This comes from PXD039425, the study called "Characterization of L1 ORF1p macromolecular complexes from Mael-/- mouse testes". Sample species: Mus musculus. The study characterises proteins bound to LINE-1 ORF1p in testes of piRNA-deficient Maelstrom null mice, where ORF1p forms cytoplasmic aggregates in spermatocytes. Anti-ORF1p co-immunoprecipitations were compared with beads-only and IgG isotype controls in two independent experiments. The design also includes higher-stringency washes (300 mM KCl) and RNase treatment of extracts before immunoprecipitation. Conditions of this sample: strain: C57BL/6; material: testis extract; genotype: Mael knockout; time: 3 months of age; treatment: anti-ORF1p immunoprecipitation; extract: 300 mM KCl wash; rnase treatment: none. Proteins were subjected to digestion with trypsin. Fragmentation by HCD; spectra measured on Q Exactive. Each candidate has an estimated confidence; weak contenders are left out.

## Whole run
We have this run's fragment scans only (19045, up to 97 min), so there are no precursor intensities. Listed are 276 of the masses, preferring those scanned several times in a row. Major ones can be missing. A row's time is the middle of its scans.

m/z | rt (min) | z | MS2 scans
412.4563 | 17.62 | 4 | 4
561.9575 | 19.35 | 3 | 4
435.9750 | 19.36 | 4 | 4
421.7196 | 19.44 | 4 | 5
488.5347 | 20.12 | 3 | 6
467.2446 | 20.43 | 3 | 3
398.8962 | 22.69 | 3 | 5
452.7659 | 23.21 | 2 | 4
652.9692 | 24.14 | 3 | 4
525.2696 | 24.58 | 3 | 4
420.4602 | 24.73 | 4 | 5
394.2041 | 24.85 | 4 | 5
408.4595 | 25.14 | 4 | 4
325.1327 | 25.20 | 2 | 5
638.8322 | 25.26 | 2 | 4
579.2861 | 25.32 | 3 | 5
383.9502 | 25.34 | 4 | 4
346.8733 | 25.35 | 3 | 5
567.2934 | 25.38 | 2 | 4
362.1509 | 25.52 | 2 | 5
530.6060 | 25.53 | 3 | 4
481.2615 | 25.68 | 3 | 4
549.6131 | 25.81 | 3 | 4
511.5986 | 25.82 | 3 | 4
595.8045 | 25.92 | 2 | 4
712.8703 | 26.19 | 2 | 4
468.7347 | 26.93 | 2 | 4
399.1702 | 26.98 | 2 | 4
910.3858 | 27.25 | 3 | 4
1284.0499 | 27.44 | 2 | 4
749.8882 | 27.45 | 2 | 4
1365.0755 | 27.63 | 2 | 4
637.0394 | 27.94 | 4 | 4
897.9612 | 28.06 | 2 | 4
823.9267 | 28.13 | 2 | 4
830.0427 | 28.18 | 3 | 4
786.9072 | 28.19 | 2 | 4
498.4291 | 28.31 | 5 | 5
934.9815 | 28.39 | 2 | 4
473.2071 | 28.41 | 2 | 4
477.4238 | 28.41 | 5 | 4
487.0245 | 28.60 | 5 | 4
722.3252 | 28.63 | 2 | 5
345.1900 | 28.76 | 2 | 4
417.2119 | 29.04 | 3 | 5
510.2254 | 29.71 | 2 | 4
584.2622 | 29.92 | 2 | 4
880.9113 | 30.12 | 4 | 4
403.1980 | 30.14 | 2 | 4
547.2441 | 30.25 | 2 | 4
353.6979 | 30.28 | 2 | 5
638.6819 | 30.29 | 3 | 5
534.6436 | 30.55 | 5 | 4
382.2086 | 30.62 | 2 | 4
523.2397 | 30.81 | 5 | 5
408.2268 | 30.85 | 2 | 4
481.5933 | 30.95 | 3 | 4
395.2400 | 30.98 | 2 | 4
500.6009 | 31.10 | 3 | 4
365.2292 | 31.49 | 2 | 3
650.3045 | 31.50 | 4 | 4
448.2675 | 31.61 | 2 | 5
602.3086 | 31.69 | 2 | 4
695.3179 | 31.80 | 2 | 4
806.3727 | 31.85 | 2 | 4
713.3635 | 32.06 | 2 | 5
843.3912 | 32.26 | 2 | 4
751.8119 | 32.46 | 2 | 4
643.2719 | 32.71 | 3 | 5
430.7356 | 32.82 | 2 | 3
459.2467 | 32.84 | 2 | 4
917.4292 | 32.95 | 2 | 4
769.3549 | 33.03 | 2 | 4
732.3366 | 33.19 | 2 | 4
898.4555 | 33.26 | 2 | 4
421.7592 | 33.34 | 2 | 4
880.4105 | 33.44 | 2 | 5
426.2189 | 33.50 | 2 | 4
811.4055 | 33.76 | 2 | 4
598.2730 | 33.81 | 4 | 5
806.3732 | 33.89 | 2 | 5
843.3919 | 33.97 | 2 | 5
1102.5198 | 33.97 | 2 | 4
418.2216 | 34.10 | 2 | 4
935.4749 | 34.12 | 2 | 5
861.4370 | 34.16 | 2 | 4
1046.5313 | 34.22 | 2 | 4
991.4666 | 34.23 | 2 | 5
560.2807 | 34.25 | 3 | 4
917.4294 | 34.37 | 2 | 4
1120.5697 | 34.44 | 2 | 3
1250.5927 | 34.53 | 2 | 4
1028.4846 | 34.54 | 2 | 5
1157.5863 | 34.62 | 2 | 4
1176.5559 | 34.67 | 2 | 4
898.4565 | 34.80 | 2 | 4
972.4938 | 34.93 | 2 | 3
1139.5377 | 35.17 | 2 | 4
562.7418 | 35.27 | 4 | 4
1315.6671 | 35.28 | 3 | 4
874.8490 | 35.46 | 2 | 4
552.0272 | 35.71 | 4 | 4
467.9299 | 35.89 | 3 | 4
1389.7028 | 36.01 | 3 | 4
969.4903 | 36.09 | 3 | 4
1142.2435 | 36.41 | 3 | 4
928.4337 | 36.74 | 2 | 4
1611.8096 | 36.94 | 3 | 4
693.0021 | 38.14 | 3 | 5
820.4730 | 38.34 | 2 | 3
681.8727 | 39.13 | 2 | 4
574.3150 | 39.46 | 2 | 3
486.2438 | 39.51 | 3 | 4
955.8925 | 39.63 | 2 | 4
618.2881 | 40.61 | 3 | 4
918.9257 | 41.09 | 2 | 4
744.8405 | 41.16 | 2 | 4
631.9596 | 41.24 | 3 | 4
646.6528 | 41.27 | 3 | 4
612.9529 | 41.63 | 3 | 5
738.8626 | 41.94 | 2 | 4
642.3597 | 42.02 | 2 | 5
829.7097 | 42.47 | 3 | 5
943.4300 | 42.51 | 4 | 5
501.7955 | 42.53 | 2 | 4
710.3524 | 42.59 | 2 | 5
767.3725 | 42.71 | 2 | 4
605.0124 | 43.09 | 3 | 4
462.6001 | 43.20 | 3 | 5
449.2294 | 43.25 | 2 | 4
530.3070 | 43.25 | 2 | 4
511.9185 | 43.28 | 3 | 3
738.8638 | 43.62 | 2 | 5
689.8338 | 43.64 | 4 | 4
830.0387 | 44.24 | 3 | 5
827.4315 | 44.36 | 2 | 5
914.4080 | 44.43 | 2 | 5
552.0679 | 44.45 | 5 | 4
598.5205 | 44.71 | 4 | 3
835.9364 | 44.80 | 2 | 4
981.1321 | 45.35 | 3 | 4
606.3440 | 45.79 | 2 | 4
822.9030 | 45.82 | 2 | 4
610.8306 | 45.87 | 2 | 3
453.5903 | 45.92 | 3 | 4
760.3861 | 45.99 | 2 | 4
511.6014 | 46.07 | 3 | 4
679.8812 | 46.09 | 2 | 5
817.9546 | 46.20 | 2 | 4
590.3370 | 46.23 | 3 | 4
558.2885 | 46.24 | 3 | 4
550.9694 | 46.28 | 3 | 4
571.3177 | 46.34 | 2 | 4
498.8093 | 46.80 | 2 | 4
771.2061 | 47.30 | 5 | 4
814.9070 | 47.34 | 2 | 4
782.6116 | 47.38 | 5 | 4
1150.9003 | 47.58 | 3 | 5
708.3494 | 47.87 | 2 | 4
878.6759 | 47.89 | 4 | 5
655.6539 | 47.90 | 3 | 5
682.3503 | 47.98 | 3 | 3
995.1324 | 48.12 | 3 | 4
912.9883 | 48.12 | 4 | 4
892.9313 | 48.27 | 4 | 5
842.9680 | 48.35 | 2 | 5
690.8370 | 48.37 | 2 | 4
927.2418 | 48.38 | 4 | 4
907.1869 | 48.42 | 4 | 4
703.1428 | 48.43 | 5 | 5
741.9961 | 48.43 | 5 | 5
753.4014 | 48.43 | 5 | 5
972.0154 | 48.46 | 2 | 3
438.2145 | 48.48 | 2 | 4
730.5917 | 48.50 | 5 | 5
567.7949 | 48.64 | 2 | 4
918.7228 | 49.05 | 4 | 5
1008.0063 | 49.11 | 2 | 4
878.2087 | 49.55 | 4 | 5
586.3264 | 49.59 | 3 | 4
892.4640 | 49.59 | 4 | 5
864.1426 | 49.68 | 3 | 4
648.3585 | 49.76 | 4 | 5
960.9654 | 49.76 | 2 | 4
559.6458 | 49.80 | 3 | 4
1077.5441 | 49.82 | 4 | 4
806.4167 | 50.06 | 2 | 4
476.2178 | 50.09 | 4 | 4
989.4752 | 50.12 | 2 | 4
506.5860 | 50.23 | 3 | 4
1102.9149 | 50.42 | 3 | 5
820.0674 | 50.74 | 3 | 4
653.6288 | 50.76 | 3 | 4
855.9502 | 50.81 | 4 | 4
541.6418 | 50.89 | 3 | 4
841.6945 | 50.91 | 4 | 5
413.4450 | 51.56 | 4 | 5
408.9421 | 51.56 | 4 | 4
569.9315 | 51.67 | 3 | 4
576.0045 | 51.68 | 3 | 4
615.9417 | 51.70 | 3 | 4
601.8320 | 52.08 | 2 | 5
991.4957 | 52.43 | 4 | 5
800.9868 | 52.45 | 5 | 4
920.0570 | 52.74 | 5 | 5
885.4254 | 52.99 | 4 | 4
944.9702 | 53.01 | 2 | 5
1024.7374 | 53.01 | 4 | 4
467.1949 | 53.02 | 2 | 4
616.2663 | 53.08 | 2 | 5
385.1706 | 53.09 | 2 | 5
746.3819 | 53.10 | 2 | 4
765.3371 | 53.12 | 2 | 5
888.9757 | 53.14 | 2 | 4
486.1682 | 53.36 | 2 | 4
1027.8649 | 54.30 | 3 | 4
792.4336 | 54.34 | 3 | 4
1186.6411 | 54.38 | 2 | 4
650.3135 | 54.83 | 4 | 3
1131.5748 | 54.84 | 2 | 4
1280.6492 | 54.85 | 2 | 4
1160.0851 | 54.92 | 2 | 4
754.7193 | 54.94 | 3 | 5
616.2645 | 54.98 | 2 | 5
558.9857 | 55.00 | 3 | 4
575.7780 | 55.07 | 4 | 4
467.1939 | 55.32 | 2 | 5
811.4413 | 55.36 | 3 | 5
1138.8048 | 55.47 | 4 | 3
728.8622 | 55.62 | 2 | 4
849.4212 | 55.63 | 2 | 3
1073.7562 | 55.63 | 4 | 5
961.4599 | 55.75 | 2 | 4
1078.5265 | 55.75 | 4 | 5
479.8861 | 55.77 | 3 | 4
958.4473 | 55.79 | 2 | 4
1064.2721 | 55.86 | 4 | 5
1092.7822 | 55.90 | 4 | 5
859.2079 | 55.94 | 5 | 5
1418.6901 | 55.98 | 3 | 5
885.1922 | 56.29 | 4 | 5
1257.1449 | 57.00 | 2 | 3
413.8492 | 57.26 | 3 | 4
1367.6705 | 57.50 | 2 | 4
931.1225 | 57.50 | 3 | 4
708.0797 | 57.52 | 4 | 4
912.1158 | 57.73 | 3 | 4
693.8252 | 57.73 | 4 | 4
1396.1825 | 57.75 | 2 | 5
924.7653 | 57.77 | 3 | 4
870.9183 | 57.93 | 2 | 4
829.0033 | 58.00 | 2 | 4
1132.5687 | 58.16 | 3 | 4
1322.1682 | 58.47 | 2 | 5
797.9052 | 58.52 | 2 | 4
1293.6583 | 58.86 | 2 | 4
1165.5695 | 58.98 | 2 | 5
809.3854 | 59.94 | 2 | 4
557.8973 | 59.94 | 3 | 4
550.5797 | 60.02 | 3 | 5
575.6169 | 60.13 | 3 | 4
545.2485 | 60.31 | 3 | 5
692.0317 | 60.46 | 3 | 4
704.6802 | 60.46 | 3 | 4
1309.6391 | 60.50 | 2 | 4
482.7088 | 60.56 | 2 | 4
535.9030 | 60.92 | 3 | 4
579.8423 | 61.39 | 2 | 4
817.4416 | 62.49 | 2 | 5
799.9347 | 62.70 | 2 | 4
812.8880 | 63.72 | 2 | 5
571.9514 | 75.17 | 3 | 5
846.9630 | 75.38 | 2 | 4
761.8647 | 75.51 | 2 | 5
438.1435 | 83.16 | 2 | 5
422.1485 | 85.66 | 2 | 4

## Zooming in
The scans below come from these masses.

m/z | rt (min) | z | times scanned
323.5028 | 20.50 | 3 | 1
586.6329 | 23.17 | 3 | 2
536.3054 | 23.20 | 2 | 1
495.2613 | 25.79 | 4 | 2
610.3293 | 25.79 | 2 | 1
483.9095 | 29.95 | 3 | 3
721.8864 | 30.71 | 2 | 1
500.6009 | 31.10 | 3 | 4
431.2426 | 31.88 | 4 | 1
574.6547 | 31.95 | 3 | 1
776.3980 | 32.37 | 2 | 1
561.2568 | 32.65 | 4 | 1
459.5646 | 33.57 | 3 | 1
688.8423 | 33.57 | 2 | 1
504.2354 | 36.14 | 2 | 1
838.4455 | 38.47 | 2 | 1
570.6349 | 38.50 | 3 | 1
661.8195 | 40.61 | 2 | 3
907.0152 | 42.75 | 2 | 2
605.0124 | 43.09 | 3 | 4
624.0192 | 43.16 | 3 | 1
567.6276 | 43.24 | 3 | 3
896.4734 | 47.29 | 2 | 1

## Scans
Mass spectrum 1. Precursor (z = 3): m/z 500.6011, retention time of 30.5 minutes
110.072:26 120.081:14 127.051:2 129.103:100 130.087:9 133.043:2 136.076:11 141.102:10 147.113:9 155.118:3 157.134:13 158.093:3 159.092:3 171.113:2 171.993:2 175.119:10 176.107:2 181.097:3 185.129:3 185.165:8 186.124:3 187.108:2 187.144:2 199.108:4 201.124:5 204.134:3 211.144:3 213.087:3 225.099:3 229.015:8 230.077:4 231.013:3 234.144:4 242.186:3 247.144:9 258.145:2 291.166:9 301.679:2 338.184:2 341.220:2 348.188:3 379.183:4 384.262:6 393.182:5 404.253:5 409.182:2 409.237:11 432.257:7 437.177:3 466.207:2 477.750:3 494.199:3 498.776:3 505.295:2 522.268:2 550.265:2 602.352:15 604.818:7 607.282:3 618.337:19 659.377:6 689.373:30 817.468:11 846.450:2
Matched peaks:
110.072 → immonium H
129.103 → y1-H2O
130.087 → y1-NH3
136.076 → immonium Y
147.113 → y1
234.144 → y2
258.145 → int(LGS)
291.166 → y3
301.679 → y6^2+
393.182 → b6^2+
404.253 → y4
494.199 → int(PDSH[+57.0215])
498.776 → y9^2+
505.295 → y5
602.352 → y6
604.818 → y11^2+
607.282 → int(PDSH[+57.0215]L)
Proposed peptides:
  KYPDSH[+57.0215]LPTLGSK (moderate, 75%)
  something else (very low, 25%)

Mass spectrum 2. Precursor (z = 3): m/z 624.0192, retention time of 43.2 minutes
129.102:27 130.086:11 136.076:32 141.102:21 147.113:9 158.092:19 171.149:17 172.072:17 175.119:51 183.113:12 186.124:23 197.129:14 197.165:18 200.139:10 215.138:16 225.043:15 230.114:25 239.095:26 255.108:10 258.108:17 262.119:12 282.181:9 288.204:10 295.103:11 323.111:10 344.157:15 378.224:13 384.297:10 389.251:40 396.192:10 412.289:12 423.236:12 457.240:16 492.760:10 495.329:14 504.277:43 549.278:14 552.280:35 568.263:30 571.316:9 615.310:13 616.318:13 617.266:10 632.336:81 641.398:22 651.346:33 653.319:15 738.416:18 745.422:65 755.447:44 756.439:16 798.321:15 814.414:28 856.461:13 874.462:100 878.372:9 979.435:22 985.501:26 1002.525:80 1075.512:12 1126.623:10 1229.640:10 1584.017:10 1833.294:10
Matched peaks:
141.102 → b2-H2O^2+
158.092 → y1-NH3
175.119 → y1
186.124 → b1
197.129 → int(LT-H2O)
215.138 → int(LT)
230.114 → int(TQ)
258.108 → int(QE)
282.181 → b2-NH3
288.204 → y2
344.157 → int(TQN)
378.224 → b6^2+
384.297 → a3
389.251 → y3
412.289 → b3
457.240 → int(LTQN)
492.760 → y8-H2O^2+
495.329 → b4-H2O
504.277 → y4
615.310 → y5-NH3
632.336 → y5
641.398 → b5
738.416 → b6-NH3
745.422 → y6
755.447 → b6
874.462 → y7
985.501 → y8-NH3
1002.525 → y8
1229.640 → y10
Proposed peptides:
  [+57.0215]-KILTQNIQEIQDTIR (moderate, 70%)
  something else (very low, 30%)

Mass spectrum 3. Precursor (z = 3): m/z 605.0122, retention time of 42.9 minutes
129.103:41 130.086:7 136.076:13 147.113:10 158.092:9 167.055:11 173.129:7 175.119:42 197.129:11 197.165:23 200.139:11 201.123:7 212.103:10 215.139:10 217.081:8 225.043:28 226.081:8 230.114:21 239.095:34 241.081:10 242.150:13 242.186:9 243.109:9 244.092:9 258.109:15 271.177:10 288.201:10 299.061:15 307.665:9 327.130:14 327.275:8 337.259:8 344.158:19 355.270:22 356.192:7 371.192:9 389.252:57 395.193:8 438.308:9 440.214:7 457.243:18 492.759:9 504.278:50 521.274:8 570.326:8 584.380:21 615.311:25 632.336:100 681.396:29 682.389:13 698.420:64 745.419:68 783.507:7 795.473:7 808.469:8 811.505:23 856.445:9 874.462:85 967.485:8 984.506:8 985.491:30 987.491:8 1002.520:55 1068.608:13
Matched peaks:
158.092 → y1-NH3
175.119 → y1
197.129 → int(LT-H2O)
212.103 → int(TQ-H2O)
215.139 → int(LT)
217.081 → int(DT)
230.114 → int(TQ)
242.150 → int(IQ)
242.186 → b2
243.109 → int(QN)
244.092 → int(QD)
258.109 → int(QE)
271.177 → y2-NH3
288.201 → y2
307.665 → y5-H2O^2+
327.275 → a3
337.259 → b3-H2O
344.158 → int(TQN)
355.270 → b3
356.192 → int(QNI)
371.192 → int(IQE)
389.252 → y3
438.308 → b4-H2O
457.243 → int(LTQN)
492.759 → y8-H2O^2+
504.278 → y4
584.380 → b5
615.311 → y5-NH3
632.336 → y5
681.396 → b6-NH3
698.420 → b6
745.419 → y6
783.507 → a7
811.505 → b7
856.445 → y7-H2O
874.462 → y7
984.506 → y8-H2O
985.491 → y8-NH3
1002.520 → y8
1068.608 → b9
Proposed peptides:
  KILTQNIQEIQDTIR (very high, 99%)

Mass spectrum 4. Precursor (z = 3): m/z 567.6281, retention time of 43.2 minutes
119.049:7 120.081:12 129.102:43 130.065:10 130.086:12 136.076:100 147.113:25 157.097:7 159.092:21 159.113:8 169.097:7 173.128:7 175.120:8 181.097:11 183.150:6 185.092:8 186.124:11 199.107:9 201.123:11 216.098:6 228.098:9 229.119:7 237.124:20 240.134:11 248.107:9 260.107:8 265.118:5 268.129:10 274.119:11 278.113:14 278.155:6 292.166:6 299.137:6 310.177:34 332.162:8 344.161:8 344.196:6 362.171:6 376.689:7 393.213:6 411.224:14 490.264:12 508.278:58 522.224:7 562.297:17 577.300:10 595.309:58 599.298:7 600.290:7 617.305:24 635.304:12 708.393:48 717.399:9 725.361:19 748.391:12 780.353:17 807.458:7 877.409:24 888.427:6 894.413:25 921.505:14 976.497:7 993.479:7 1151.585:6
Matched peaks:
129.102 → y1-H2O
130.086 → y1-NH3
136.076 → immonium Y
147.113 → y1
157.097 → int(SP-CO)
159.092 → immonium W
173.128 → int(LS-CO)
185.092 → int(SP)
199.107 → b2-NH3
201.123 → int(LS)
216.098 → int(SQ)
237.124 → int(TY-CO)
265.118 → int(TY)
274.119 → int(SW)
278.113 → int(YN)
292.166 → y2-H2O
310.177 → y2
344.161 → int(PTY-H2O)
344.196 → b3
362.171 → int(PTY)
393.213 → y3-H2O
411.224 → y3
490.264 → y4-H2O
508.278 → y4
577.300 → y5-H2O
595.309 → y5
599.298 → b5-H2O
617.305 → b5
708.393 → y6
807.458 → y7
894.413 → b7
921.505 → y8
993.479 → b8
Proposed peptides:
  KSQSWYNVLSPTYK (very high, 99%)

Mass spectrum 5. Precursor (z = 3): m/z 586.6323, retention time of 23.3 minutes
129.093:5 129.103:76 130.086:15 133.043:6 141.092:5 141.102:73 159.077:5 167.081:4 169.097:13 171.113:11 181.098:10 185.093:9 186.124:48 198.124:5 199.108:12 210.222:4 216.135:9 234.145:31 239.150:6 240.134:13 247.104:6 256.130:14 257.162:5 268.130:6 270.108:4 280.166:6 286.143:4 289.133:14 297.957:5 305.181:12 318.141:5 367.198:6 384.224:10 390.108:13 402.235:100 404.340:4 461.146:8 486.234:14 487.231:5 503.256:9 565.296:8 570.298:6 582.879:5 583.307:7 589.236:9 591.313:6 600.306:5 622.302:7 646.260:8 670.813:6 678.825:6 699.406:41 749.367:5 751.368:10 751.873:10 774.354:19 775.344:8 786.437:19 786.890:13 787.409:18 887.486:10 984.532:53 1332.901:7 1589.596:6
Matched peaks:
129.103 → y1-H2O
130.086 → y1-NH3
133.043 → immonium C(cam)
141.102 → int(PA-CO)
159.077 → int(AS)
167.081 → int(SP-H2O)
169.097 → int(PA)
171.113 → int(PT-CO)
181.098 → int(PT-H2O)
185.093 → int(SP)
186.124 → b1
199.108 → int(PT)
216.135 → y2-H2O
234.145 → y2
239.150 → b2-H2O
240.134 → b2-NH3
256.130 → int(PAS)
257.162 → b2
289.133 → int(C[+57.0215]K)
305.181 → y3
384.224 → y4-H2O
390.108 → int(GGDC[+57.0215])
402.235 → y4
486.234 → b5
487.231 → int(C[+57.0215]KPT)
583.307 → int(PTSPSL)
622.302 → b12^2+
646.260 → b6
678.825 → b13^2+
699.406 → y7
751.368 → y15^2+
751.873 → y15^2+ 13C
774.354 → b7
786.437 → y8
786.890 → y16^2+
887.486 → y9
984.532 → y10
Proposed peptides:
  [+57.0215]-KAGGDC[+57.0215]KPTSPSLPASK (moderate, 75%)
  K[+57.0215]AGGDC[+57.0215]KPTSPSLPASK (very low, 15%)
These differ only in where the modification sits.

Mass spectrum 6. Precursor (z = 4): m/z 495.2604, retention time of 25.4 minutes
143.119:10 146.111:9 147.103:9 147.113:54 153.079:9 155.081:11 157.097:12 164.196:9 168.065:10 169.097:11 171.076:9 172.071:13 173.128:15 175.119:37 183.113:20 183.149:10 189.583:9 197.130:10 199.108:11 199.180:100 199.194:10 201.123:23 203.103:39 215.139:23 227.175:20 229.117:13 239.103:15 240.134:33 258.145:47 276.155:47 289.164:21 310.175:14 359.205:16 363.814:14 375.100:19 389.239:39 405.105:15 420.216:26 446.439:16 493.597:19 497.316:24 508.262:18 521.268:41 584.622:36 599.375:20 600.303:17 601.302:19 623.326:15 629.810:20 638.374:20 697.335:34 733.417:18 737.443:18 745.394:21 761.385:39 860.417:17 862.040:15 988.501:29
Matched peaks:
147.113 → y1
199.180 → a2
227.175 → b2
258.145 → y2-H2O
276.155 → y2
389.239 → y3
584.622 → y15^3+
697.335 → y12^2+
745.394 → y7
761.385 → y13^2+
860.417 → y8
988.501 → y9
Proposed peptides:
  IITEKNQYKN[+0.9840]GNNALEK (high, 95%)

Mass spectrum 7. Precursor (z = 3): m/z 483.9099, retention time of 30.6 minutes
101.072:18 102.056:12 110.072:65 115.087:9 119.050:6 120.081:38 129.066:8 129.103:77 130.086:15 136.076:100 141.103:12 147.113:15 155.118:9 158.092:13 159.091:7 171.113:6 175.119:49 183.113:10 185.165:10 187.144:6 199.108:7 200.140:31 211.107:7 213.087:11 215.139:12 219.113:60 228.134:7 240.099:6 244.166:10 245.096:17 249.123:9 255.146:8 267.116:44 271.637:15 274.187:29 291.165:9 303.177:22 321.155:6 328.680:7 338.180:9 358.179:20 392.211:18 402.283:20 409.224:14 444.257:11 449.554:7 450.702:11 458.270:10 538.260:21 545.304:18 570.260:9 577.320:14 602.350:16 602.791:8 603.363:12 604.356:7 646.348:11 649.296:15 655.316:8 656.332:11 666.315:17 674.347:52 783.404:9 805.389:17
Matched peaks:
102.056 → immonium E
110.072 → immonium H
120.081 → immonium F
129.103 → y1-H2O
130.086 → y1-NH3
136.076 → immonium Y
147.113 → y1
200.140 → a2
211.107 → b2-NH3
228.134 → b2
392.211 → y6^2+
402.283 → y3
538.260 → y8-H2O^2+
602.791 → y9-H2O^2+
646.348 → y5
649.296 → b5-H2O
783.404 → y6
Proposed peptides:
  NLEFYHEDVRK (high, 95%)

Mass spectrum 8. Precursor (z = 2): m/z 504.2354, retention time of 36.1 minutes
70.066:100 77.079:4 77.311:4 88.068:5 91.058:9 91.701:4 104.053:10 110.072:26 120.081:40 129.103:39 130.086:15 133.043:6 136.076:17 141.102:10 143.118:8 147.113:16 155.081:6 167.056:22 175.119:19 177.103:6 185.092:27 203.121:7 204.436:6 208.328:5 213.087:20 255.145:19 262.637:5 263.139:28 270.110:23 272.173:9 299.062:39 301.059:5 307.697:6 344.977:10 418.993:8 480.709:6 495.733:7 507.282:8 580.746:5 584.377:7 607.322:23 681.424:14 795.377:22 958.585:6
Matched peaks:
70.066 → immonium P
104.053 → immonium M
120.081 → immonium F
155.081 → int(PG)
175.119 → y1
185.092 → a2
213.087 → b2
255.145 → y2-NH3
270.110 → b3
272.173 → y2
607.322 → y5
795.377 → y7
Proposed peptides:
  DPGMTSFPR (high, 95%)

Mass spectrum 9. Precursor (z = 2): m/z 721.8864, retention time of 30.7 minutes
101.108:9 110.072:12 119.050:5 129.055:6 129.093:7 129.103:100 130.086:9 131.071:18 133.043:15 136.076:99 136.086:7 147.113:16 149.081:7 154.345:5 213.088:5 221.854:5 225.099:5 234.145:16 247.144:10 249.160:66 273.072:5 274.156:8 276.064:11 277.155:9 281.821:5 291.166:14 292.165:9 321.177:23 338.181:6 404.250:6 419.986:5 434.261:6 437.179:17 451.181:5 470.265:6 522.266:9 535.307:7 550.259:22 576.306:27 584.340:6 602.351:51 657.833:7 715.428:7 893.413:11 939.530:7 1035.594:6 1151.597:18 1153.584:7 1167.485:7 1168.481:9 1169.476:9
Matched peaks:
101.108 → a1
110.072 → immonium H
129.103 → y1-H2O
130.086 → y1-NH3
136.076 → immonium Y
147.113 → y1
213.088 → int(PD)
225.099 → int(SH)
234.145 → y2
274.156 → b2-H2O
291.166 → y3
292.165 → b2
338.181 → int(SHL)
404.250 → y4
437.179 → int(PDSH)
470.265 → y9^2+
550.259 → int(PDSHL)
576.306 → y11^2+
584.340 → y6-H2O
602.351 → y6
657.833 → y12^2+
715.428 → y7
939.530 → y9
1151.597 → y11
Proposed peptides:
  KYPDSHLPTLGSK (very high, 99%)

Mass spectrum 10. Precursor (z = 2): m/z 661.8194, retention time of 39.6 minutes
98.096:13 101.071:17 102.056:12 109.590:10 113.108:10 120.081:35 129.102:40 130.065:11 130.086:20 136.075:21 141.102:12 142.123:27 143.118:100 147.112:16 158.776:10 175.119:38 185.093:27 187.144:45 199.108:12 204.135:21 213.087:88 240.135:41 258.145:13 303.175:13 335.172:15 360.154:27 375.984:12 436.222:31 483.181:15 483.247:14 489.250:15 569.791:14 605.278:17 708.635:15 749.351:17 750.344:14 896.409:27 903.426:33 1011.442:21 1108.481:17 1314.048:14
Matched peaks:
102.056 → immonium E
120.081 → immonium F
129.102 → y1-H2O
130.086 → y1-NH3
147.112 → y1
187.144 → a2
335.172 → y2
360.154 → int(PDF)
436.222 → y3
605.278 → y10^2+
749.351 → y6
896.409 → y7
1011.442 → y8
1108.481 → y9
Proposed peptides:
  ITPDFSPETM[+57.0215]K (moderate, 75%)
  something else (very low, 25%)

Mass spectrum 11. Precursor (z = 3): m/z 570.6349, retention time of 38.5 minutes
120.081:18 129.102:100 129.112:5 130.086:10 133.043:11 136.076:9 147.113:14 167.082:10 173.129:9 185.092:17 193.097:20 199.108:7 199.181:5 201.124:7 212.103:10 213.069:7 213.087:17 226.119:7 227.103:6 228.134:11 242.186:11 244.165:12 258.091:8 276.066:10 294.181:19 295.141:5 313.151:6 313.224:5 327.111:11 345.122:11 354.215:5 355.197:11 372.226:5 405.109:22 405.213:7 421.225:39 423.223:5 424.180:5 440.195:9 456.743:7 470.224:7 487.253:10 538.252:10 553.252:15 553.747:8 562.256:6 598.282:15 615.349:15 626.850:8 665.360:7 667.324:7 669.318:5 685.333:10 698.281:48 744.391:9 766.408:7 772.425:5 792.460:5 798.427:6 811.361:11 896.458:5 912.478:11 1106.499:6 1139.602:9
Matched peaks:
129.102 → y1-H2O
130.086 → y1-NH3
133.043 → a1
147.113 → y1
228.134 → int(LGG)
244.165 → y2
258.091 → b2
327.111 → b3-H2O
345.122 → b3
354.215 → y3-H2O
355.197 → y3-NH3
372.226 → y3
421.225 → y7^2+
440.195 → b4-H2O
456.743 → y8^2+
470.224 → y4-NH3
487.253 → y4
598.282 → int(PEKDQ)
615.349 → y5
626.850 → y12^2+
667.324 → b7-H2O
685.333 → b7
744.391 → y6
798.427 → b8
912.478 → y8
1139.602 → y11
Proposed peptides:
  C[+57.0215]PSILGGLAPEKDQPK (very high, 99%)

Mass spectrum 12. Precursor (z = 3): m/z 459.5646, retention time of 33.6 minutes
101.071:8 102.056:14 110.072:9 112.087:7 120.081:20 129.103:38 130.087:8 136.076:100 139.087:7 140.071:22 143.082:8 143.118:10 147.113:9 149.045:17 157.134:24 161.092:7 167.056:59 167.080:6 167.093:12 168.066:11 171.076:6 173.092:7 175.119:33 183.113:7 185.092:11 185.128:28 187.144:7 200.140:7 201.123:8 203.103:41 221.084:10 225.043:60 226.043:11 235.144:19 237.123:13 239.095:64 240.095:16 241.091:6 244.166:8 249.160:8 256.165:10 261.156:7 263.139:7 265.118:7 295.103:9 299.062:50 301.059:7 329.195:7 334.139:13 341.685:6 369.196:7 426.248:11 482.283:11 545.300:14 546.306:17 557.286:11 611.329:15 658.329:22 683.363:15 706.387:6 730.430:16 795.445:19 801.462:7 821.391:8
Matched peaks:
102.056 → immonium E
110.072 → immonium H
112.087 → immonium R-NH3
136.076 → immonium Y
175.119 → y1
203.103 → a2
341.685 → y5^2+
369.196 → y2
482.283 → y3
611.329 → y4
795.445 → y6
Proposed peptides:
  TESTYLAEIH[+57.0215]R (moderate, 75%)
  something else (very low, 25%)

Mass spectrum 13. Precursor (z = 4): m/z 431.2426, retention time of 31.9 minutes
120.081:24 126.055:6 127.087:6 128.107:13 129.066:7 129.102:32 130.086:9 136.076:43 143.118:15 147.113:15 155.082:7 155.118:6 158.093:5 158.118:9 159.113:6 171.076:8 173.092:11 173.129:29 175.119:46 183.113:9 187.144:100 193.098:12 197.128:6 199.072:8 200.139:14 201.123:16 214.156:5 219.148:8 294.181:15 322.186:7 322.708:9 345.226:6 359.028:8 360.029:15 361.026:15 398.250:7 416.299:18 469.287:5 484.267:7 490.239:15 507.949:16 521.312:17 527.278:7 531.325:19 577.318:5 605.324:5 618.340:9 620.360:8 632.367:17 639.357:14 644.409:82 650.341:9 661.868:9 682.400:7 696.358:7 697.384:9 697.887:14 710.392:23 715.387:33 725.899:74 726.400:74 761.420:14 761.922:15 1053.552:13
Matched peaks:
158.093 → y1-NH3
173.129 → a2
175.119 → y1
183.113 → b2-H2O
201.123 → b2
398.250 → int(GALR)
484.267 → y13^3+
490.239 → y3
507.949 → y14^3+
527.278 → y9^2+
605.324 → y10^2+
618.340 → y4
661.868 → y11^2+
697.384 → y12^2+
697.887 → y12^2+ 13C
715.387 → y5
725.899 → y13^2+
726.400 → y13^2+ 13C
761.420 → y14^2+
761.922 → y14^2+ 13C
1053.552 → y9
Proposed peptides:
  VTAGALRPSGPPKWER (very high, 99%)

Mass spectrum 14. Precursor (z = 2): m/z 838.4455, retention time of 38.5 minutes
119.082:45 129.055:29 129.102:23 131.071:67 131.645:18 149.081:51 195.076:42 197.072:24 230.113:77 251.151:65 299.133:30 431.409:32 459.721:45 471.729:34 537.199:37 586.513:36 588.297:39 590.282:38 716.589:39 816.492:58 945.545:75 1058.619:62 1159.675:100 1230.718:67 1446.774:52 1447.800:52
Matched peaks:
230.113 → b2
299.133 → b3-H2O
816.492 → y7
945.545 → y8
1058.619 → y9
1159.675 → y10
1230.718 → y11
1446.774 → y13
Proposed peptides:
  TQSEATLEIETLGKR (high, 90%)

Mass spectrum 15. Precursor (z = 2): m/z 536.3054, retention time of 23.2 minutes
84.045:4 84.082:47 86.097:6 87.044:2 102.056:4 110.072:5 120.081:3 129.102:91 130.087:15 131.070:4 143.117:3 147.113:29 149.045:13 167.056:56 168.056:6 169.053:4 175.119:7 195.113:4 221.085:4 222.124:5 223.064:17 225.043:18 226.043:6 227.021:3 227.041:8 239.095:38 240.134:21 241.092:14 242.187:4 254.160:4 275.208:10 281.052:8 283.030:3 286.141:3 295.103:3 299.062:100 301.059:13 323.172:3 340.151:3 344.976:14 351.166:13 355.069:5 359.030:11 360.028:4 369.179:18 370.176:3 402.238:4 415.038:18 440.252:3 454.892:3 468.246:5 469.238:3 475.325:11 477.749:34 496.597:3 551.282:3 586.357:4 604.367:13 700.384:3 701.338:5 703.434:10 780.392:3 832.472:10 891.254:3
Matched peaks:
84.045 → a1
84.082 → immonium K-NH3
86.097 → immonium L/I
102.056 → immonium E
129.102 → y1-H2O
130.087 → y1-NH3
147.113 → y1
222.124 → b2-H2O
240.134 → b2
275.208 → y2
351.166 → b3-H2O
369.179 → b3
440.252 → a4
468.246 → b4
475.325 → y4
586.357 → y5-H2O
604.367 → y5
703.434 → y6
832.472 → y7
Proposed peptides:
  [-17.0265]-QKEVESLKK (very high, 99%)

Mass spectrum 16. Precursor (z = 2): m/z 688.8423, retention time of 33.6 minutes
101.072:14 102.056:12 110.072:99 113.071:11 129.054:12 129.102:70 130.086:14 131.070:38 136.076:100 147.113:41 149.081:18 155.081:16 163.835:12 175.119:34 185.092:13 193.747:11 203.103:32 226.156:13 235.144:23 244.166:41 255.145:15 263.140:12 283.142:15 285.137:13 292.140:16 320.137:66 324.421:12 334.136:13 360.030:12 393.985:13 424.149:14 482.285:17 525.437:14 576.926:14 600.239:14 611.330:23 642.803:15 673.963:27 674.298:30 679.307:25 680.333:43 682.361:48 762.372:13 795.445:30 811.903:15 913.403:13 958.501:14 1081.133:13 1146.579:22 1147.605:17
Matched peaks:
102.056 → immonium E
110.072 → immonium H
136.076 → immonium Y
175.119 → y1
203.103 → a2
482.285 → y3
611.330 → y4
680.333 → precursor-NH3^2+
682.361 → y5
795.445 → y6
958.501 → y7
1146.579 → y9
Proposed peptides:
  TESTYLAEIH[+57.0215]R (moderate, 70%)
  something else (very low, 30%)

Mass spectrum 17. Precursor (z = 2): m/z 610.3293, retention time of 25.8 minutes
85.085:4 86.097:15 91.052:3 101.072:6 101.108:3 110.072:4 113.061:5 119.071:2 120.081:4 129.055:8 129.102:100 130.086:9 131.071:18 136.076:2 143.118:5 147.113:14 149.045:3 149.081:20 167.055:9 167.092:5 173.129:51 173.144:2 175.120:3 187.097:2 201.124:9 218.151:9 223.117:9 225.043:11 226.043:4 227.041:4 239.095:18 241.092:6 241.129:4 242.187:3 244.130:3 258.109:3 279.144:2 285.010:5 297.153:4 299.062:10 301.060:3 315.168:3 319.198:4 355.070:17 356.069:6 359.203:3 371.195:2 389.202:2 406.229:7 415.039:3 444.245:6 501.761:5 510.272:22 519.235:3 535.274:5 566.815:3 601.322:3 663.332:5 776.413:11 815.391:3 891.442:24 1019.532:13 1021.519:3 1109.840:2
Matched peaks:
86.097 → immonium L/I
101.072 → immonium Q
101.108 → immonium K
129.102 → y1-H2O
130.086 → y1-NH3
147.113 → y1
173.129 → a2
201.124 → b2
218.151 → y2
319.198 → y3
371.195 → int(LQE)
389.202 → y4-NH3
406.229 → y4
444.245 → b4
501.761 → b9^2+
510.272 → y9^2+
535.274 → y5
566.815 → y10^2+
601.322 → precursor-H2O^2+
663.332 → y6
776.413 → y7
891.442 → y8
1019.532 → y9
Proposed peptides:
  SLKDLQESTAK (very high, 99%)

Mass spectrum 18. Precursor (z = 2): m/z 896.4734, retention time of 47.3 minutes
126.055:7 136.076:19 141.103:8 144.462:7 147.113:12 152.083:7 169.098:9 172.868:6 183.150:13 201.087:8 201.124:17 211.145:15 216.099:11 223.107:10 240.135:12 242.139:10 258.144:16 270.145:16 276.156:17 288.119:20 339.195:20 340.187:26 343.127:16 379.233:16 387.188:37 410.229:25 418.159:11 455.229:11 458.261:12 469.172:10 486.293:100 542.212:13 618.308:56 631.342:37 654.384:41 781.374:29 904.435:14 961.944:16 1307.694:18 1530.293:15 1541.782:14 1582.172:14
Matched peaks:
136.076 → immonium Y
147.113 → y1
201.124 → b2
288.119 → int(TEG)
387.188 → b4
618.308 → y6
781.374 → y7
Proposed peptides:
  VTEGVVDVIVYPSATDK (moderate, 75%)
  something else (very low, 25%)

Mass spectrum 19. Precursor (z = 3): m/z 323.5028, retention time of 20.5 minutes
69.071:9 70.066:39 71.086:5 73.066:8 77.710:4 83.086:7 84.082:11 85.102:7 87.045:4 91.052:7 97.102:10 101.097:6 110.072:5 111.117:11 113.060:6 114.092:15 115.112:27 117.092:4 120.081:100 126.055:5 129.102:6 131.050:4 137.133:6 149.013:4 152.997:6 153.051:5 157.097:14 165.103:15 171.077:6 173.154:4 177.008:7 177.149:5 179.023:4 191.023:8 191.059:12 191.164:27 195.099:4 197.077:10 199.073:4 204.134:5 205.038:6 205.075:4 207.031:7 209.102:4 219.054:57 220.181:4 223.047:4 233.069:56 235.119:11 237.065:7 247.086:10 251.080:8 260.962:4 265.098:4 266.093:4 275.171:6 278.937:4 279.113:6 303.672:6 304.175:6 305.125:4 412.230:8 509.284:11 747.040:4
Matched peaks:
70.066 → immonium P
84.082 → immonium K-NH3
110.072 → immonium H
120.081 → immonium F
129.102 → y1-H2O
204.134 → y2
275.171 → y3
303.672 → y6^2+
412.230 → y4
509.284 → y5
Proposed peptides:
  FQSPPHAGK (high, 95%)

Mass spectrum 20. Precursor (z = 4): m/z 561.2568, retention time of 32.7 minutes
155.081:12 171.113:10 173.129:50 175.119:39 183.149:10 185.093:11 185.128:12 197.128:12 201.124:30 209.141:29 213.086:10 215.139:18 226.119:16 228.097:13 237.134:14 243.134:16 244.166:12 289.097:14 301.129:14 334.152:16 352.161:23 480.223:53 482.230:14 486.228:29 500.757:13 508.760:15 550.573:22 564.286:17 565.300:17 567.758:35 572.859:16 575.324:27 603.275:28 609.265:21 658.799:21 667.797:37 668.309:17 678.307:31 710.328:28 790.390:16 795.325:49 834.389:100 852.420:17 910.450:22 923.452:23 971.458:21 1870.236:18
Matched peaks:
175.119 → y1
185.128 → int(AI)
209.141 → a2
215.139 → int(IE-CO)
237.134 → b2
243.134 → int(IE)
289.097 → int(C[+57.0215]Q)
301.129 → int(YH)
334.152 → b3-H2O
352.161 → b3
480.223 → b4
486.228 → y8^2+
567.758 → y9^2+
603.275 → y10^2+
609.265 → b5
658.799 → y11-H2O^2+
667.797 → y11^2+
678.307 → y5
795.325 → b7
834.389 → y7
971.458 → y8
Proposed peptides:
  HVDQEDAIEAYHGVC[+57.0215]QTNR (very high, 99%)

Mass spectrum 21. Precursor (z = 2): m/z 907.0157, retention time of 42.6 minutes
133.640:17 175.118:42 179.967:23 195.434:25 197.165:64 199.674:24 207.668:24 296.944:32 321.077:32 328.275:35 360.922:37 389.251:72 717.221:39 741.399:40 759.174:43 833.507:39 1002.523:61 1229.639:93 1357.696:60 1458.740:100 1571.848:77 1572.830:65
Same neutral mass as scan 3, in a different charge state and at about the same time. The peaks in common include scan 3's y1, y3 and y8.
Matched peaks:
175.118 → y1
389.251 → y3
1002.523 → y8
1229.639 → y10
1357.696 → y11
1458.740 → y12
1571.848 → y13
Proposed peptides:
  KILTQNIQEIQDTIR (very high, 99%)

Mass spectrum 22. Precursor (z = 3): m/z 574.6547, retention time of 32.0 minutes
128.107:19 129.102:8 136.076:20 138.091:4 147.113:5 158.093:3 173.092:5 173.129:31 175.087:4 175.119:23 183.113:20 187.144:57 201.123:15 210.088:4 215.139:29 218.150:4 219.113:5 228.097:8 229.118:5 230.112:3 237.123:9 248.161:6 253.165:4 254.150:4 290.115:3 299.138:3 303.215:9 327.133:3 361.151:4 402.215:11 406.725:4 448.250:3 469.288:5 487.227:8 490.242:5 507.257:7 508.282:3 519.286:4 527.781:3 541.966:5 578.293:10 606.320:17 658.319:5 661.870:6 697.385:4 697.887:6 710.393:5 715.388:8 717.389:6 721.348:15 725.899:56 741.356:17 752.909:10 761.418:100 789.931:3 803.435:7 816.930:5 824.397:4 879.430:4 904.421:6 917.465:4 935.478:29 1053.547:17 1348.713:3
Same neutral mass as scan 13, at another charge and at about the same time. The peaks in common include that scan's y1, y3, y5, y9, y11^2+, y12^2+, y13^2+ and y14^2+.
Matched peaks:
158.093 → y1-NH3
173.092 → int(TA)
173.129 → a2
175.119 → y1
183.113 → b2-H2O
201.123 → b2
230.112 → int(TAG)
254.150 → b3-H2O
406.725 → y6^2+
490.242 → y3
661.870 → y11^2+
697.385 → y12^2+
697.887 → y12^2+ 13C
715.388 → y5
717.389 → y13-NH3^2+
725.899 → y13^2+
752.909 → y14-NH3^2+
761.418 → y14^2+
803.435 → y15-NH3^2+
1053.547 → y9
Proposed peptides:
  VTAGALRPSGPPKWER (very high, 99%)

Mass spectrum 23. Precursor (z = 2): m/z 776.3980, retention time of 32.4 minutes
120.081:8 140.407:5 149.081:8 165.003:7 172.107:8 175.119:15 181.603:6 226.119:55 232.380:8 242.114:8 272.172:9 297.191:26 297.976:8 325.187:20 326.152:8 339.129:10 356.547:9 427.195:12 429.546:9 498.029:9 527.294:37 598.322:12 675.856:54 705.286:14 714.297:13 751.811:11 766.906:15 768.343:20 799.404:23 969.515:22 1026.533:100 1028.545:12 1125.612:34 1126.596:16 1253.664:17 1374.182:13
Matched peaks:
175.119 → y1
226.119 → int(PGA)
242.114 → int(SPG)
272.172 → y2
325.187 → int(PGAV)
339.129 → b4-NH3
427.195 → b5
527.294 → y5
598.322 → y6
675.856 → y15^2+
799.404 → y8
969.515 → y10
1026.533 → y11
1125.612 → y12
1253.664 → y14
Proposed peptides:
  NSPGAVGGLSNAPGTPR (very high, 99%)

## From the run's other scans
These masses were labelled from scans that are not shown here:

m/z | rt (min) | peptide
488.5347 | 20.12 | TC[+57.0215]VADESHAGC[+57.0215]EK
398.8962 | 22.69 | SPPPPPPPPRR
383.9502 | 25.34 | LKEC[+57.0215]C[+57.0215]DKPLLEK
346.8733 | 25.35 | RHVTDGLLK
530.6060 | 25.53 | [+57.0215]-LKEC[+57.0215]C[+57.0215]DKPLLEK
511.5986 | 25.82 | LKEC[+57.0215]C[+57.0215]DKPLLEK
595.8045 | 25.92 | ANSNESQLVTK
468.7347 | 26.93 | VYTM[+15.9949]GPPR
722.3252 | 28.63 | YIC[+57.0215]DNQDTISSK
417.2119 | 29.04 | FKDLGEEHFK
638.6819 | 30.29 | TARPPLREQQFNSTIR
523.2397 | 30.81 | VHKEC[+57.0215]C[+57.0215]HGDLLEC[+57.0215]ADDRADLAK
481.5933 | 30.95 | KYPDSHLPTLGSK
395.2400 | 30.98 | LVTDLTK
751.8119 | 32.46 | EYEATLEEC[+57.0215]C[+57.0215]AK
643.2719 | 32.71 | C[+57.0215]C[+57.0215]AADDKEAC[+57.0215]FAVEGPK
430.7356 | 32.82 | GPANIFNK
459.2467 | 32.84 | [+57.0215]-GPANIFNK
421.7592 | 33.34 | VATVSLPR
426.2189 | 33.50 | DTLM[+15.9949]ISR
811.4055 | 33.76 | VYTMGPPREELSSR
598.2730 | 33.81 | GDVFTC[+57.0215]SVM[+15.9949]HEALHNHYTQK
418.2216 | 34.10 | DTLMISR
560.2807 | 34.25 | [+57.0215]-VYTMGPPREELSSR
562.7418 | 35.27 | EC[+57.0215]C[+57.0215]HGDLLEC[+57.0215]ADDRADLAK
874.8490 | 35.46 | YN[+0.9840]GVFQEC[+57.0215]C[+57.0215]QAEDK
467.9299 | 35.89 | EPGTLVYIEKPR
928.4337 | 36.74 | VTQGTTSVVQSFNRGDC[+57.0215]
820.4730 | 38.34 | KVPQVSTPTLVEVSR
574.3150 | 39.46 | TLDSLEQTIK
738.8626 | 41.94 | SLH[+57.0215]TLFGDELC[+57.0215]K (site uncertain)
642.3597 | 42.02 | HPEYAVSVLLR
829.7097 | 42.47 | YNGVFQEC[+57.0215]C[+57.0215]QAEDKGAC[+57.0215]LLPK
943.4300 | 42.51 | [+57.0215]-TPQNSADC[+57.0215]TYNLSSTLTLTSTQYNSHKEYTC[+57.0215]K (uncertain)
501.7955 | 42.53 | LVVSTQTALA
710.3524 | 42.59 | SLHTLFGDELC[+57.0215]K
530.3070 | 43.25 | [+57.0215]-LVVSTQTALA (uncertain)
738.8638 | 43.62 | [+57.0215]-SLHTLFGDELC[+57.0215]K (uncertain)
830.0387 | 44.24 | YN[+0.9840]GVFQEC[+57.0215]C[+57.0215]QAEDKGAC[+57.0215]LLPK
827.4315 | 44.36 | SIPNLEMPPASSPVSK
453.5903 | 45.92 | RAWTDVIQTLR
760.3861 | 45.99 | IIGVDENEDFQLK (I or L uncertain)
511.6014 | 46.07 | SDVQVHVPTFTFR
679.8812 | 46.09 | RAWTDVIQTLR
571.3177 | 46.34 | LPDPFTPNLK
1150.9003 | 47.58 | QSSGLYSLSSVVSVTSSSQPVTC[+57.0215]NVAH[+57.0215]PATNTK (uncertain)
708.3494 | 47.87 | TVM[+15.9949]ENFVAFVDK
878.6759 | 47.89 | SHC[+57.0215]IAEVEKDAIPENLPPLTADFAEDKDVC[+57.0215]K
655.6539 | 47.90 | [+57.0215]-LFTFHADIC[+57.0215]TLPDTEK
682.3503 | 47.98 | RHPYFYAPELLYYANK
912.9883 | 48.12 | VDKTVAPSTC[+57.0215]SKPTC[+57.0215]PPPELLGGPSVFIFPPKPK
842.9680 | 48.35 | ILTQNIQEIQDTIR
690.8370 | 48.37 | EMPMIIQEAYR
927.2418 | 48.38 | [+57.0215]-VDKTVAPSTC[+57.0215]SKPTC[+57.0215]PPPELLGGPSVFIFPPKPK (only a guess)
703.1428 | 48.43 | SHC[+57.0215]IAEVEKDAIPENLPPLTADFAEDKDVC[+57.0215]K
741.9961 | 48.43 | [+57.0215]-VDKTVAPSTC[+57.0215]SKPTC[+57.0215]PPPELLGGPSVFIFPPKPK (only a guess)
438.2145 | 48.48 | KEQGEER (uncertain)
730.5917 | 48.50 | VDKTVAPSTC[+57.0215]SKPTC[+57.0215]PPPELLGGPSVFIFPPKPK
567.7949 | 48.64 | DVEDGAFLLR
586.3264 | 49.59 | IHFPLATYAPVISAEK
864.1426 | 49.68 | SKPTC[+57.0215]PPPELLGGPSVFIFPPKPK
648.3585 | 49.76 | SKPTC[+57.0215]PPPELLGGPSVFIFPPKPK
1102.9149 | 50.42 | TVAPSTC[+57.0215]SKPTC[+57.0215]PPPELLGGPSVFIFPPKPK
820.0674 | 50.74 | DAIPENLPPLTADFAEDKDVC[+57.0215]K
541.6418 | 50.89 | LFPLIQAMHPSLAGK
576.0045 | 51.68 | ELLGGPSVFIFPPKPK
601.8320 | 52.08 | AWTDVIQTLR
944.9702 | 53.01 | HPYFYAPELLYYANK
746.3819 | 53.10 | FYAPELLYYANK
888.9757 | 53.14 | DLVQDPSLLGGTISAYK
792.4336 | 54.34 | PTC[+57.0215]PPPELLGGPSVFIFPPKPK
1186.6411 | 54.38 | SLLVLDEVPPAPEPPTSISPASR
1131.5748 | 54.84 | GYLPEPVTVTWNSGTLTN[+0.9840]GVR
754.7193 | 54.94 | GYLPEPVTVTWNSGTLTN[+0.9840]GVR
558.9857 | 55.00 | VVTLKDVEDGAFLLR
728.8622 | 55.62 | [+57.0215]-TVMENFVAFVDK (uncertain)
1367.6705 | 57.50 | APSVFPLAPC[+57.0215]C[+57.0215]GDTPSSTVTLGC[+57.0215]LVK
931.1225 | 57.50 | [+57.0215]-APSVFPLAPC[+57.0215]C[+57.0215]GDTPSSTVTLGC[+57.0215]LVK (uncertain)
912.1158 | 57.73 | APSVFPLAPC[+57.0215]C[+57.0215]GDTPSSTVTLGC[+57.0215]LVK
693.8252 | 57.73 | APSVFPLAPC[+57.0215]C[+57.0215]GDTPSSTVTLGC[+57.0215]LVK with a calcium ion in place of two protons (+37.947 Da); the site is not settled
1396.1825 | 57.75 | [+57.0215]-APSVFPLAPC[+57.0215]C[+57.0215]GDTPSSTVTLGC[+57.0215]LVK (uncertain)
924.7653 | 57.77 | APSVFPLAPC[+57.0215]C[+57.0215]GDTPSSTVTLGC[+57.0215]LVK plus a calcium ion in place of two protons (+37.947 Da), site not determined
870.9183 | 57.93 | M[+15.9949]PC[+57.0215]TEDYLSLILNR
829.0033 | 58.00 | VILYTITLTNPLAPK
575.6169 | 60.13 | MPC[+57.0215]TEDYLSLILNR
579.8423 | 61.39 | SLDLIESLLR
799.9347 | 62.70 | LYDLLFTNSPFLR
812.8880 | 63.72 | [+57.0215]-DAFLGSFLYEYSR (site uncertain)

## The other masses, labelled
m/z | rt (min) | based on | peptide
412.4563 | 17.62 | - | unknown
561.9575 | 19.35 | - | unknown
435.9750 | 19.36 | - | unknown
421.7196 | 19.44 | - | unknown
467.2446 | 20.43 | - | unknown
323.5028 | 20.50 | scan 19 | FQSPPHAGK
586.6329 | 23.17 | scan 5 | [+57.0215]-KAGGDC[+57.0215]KPTSPSLPASK (site uncertain)
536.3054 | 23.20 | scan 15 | [-17.0265]-QKEVESLKK
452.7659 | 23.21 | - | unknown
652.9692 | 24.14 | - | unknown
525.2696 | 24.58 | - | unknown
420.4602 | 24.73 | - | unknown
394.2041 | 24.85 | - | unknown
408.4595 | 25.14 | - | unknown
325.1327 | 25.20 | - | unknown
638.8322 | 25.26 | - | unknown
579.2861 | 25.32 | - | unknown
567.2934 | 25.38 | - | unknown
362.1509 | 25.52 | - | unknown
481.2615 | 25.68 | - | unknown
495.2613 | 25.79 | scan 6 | IITEKNQYKN[+0.9840]GNNALEK
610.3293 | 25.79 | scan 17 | SLKDLQESTAK
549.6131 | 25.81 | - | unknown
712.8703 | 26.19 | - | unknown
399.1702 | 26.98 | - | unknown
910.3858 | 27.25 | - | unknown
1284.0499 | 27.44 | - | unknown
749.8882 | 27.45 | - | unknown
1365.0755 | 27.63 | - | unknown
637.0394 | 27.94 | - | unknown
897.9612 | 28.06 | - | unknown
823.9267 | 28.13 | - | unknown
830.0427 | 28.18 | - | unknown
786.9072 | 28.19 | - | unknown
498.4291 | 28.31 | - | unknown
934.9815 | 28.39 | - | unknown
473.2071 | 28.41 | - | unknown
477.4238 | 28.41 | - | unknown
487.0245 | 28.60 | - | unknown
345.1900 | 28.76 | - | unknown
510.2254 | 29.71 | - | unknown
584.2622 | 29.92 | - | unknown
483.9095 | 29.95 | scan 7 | NLEFYHEDVRK
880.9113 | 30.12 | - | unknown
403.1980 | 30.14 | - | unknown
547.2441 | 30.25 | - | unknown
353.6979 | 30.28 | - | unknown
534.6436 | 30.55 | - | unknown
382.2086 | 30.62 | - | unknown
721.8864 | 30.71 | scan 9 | KYPDSHLPTLGSK
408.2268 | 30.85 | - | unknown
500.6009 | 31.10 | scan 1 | KYPDSH[+57.0215]LPTLGSK (uncertain)
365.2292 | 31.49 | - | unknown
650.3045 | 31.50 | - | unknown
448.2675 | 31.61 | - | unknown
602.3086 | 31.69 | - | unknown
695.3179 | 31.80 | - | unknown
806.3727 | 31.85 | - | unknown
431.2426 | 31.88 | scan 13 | VTAGALRPSGPPKWER
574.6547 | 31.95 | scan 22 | VTAGALRPSGPPKWER
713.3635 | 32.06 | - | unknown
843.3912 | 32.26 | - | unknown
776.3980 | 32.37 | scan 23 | NSPGAVGGLSNAPGTPR
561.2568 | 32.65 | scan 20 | HVDQEDAIEAYHGVC[+57.0215]QTNR
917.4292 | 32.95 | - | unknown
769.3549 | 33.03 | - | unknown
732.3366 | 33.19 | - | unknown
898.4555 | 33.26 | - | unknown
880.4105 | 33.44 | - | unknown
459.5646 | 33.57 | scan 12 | TESTYLAEIH[+57.0215]R (uncertain)
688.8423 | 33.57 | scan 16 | TESTYLAEIH[+57.0215]R (uncertain)
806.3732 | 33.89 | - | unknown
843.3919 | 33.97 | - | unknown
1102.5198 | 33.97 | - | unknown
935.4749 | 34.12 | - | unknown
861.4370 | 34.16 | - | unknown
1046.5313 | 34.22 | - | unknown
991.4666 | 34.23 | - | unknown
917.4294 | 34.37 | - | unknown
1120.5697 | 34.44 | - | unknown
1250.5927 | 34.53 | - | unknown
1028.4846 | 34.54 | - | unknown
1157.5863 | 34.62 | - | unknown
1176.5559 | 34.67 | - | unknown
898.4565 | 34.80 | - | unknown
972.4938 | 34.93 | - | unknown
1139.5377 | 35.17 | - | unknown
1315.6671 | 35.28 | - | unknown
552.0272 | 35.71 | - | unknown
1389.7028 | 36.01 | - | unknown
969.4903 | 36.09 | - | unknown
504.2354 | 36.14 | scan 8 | DPGMTSFPR
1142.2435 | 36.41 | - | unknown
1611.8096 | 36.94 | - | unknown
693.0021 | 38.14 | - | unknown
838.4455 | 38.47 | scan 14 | TQSEATLEIETLGKR
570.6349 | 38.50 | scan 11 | C[+57.0215]PSILGGLAPEKDQPK
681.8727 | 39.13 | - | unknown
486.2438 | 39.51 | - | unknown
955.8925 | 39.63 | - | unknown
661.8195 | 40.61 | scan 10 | ITPDFSPETM[+57.0215]K (uncertain)
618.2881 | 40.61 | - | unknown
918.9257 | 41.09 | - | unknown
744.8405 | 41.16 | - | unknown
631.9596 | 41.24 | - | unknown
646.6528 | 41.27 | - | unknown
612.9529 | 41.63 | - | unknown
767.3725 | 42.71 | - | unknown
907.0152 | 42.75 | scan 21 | KILTQNIQEIQDTIR
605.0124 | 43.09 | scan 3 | KILTQNIQEIQDTIR
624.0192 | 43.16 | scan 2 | [+57.0215]-KILTQNIQEIQDTIR (uncertain)
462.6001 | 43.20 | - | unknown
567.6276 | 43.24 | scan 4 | KSQSWYNVLSPTYK
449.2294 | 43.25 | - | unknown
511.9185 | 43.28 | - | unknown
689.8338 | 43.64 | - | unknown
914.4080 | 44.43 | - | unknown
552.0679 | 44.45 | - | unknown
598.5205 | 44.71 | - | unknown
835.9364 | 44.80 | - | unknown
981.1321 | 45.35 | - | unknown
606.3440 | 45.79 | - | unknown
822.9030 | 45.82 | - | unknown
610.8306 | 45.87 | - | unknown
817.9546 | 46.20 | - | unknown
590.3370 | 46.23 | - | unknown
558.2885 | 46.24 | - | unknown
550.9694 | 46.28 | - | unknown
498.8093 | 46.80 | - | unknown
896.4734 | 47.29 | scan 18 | VTEGVVDVIVYPSATDK (uncertain)
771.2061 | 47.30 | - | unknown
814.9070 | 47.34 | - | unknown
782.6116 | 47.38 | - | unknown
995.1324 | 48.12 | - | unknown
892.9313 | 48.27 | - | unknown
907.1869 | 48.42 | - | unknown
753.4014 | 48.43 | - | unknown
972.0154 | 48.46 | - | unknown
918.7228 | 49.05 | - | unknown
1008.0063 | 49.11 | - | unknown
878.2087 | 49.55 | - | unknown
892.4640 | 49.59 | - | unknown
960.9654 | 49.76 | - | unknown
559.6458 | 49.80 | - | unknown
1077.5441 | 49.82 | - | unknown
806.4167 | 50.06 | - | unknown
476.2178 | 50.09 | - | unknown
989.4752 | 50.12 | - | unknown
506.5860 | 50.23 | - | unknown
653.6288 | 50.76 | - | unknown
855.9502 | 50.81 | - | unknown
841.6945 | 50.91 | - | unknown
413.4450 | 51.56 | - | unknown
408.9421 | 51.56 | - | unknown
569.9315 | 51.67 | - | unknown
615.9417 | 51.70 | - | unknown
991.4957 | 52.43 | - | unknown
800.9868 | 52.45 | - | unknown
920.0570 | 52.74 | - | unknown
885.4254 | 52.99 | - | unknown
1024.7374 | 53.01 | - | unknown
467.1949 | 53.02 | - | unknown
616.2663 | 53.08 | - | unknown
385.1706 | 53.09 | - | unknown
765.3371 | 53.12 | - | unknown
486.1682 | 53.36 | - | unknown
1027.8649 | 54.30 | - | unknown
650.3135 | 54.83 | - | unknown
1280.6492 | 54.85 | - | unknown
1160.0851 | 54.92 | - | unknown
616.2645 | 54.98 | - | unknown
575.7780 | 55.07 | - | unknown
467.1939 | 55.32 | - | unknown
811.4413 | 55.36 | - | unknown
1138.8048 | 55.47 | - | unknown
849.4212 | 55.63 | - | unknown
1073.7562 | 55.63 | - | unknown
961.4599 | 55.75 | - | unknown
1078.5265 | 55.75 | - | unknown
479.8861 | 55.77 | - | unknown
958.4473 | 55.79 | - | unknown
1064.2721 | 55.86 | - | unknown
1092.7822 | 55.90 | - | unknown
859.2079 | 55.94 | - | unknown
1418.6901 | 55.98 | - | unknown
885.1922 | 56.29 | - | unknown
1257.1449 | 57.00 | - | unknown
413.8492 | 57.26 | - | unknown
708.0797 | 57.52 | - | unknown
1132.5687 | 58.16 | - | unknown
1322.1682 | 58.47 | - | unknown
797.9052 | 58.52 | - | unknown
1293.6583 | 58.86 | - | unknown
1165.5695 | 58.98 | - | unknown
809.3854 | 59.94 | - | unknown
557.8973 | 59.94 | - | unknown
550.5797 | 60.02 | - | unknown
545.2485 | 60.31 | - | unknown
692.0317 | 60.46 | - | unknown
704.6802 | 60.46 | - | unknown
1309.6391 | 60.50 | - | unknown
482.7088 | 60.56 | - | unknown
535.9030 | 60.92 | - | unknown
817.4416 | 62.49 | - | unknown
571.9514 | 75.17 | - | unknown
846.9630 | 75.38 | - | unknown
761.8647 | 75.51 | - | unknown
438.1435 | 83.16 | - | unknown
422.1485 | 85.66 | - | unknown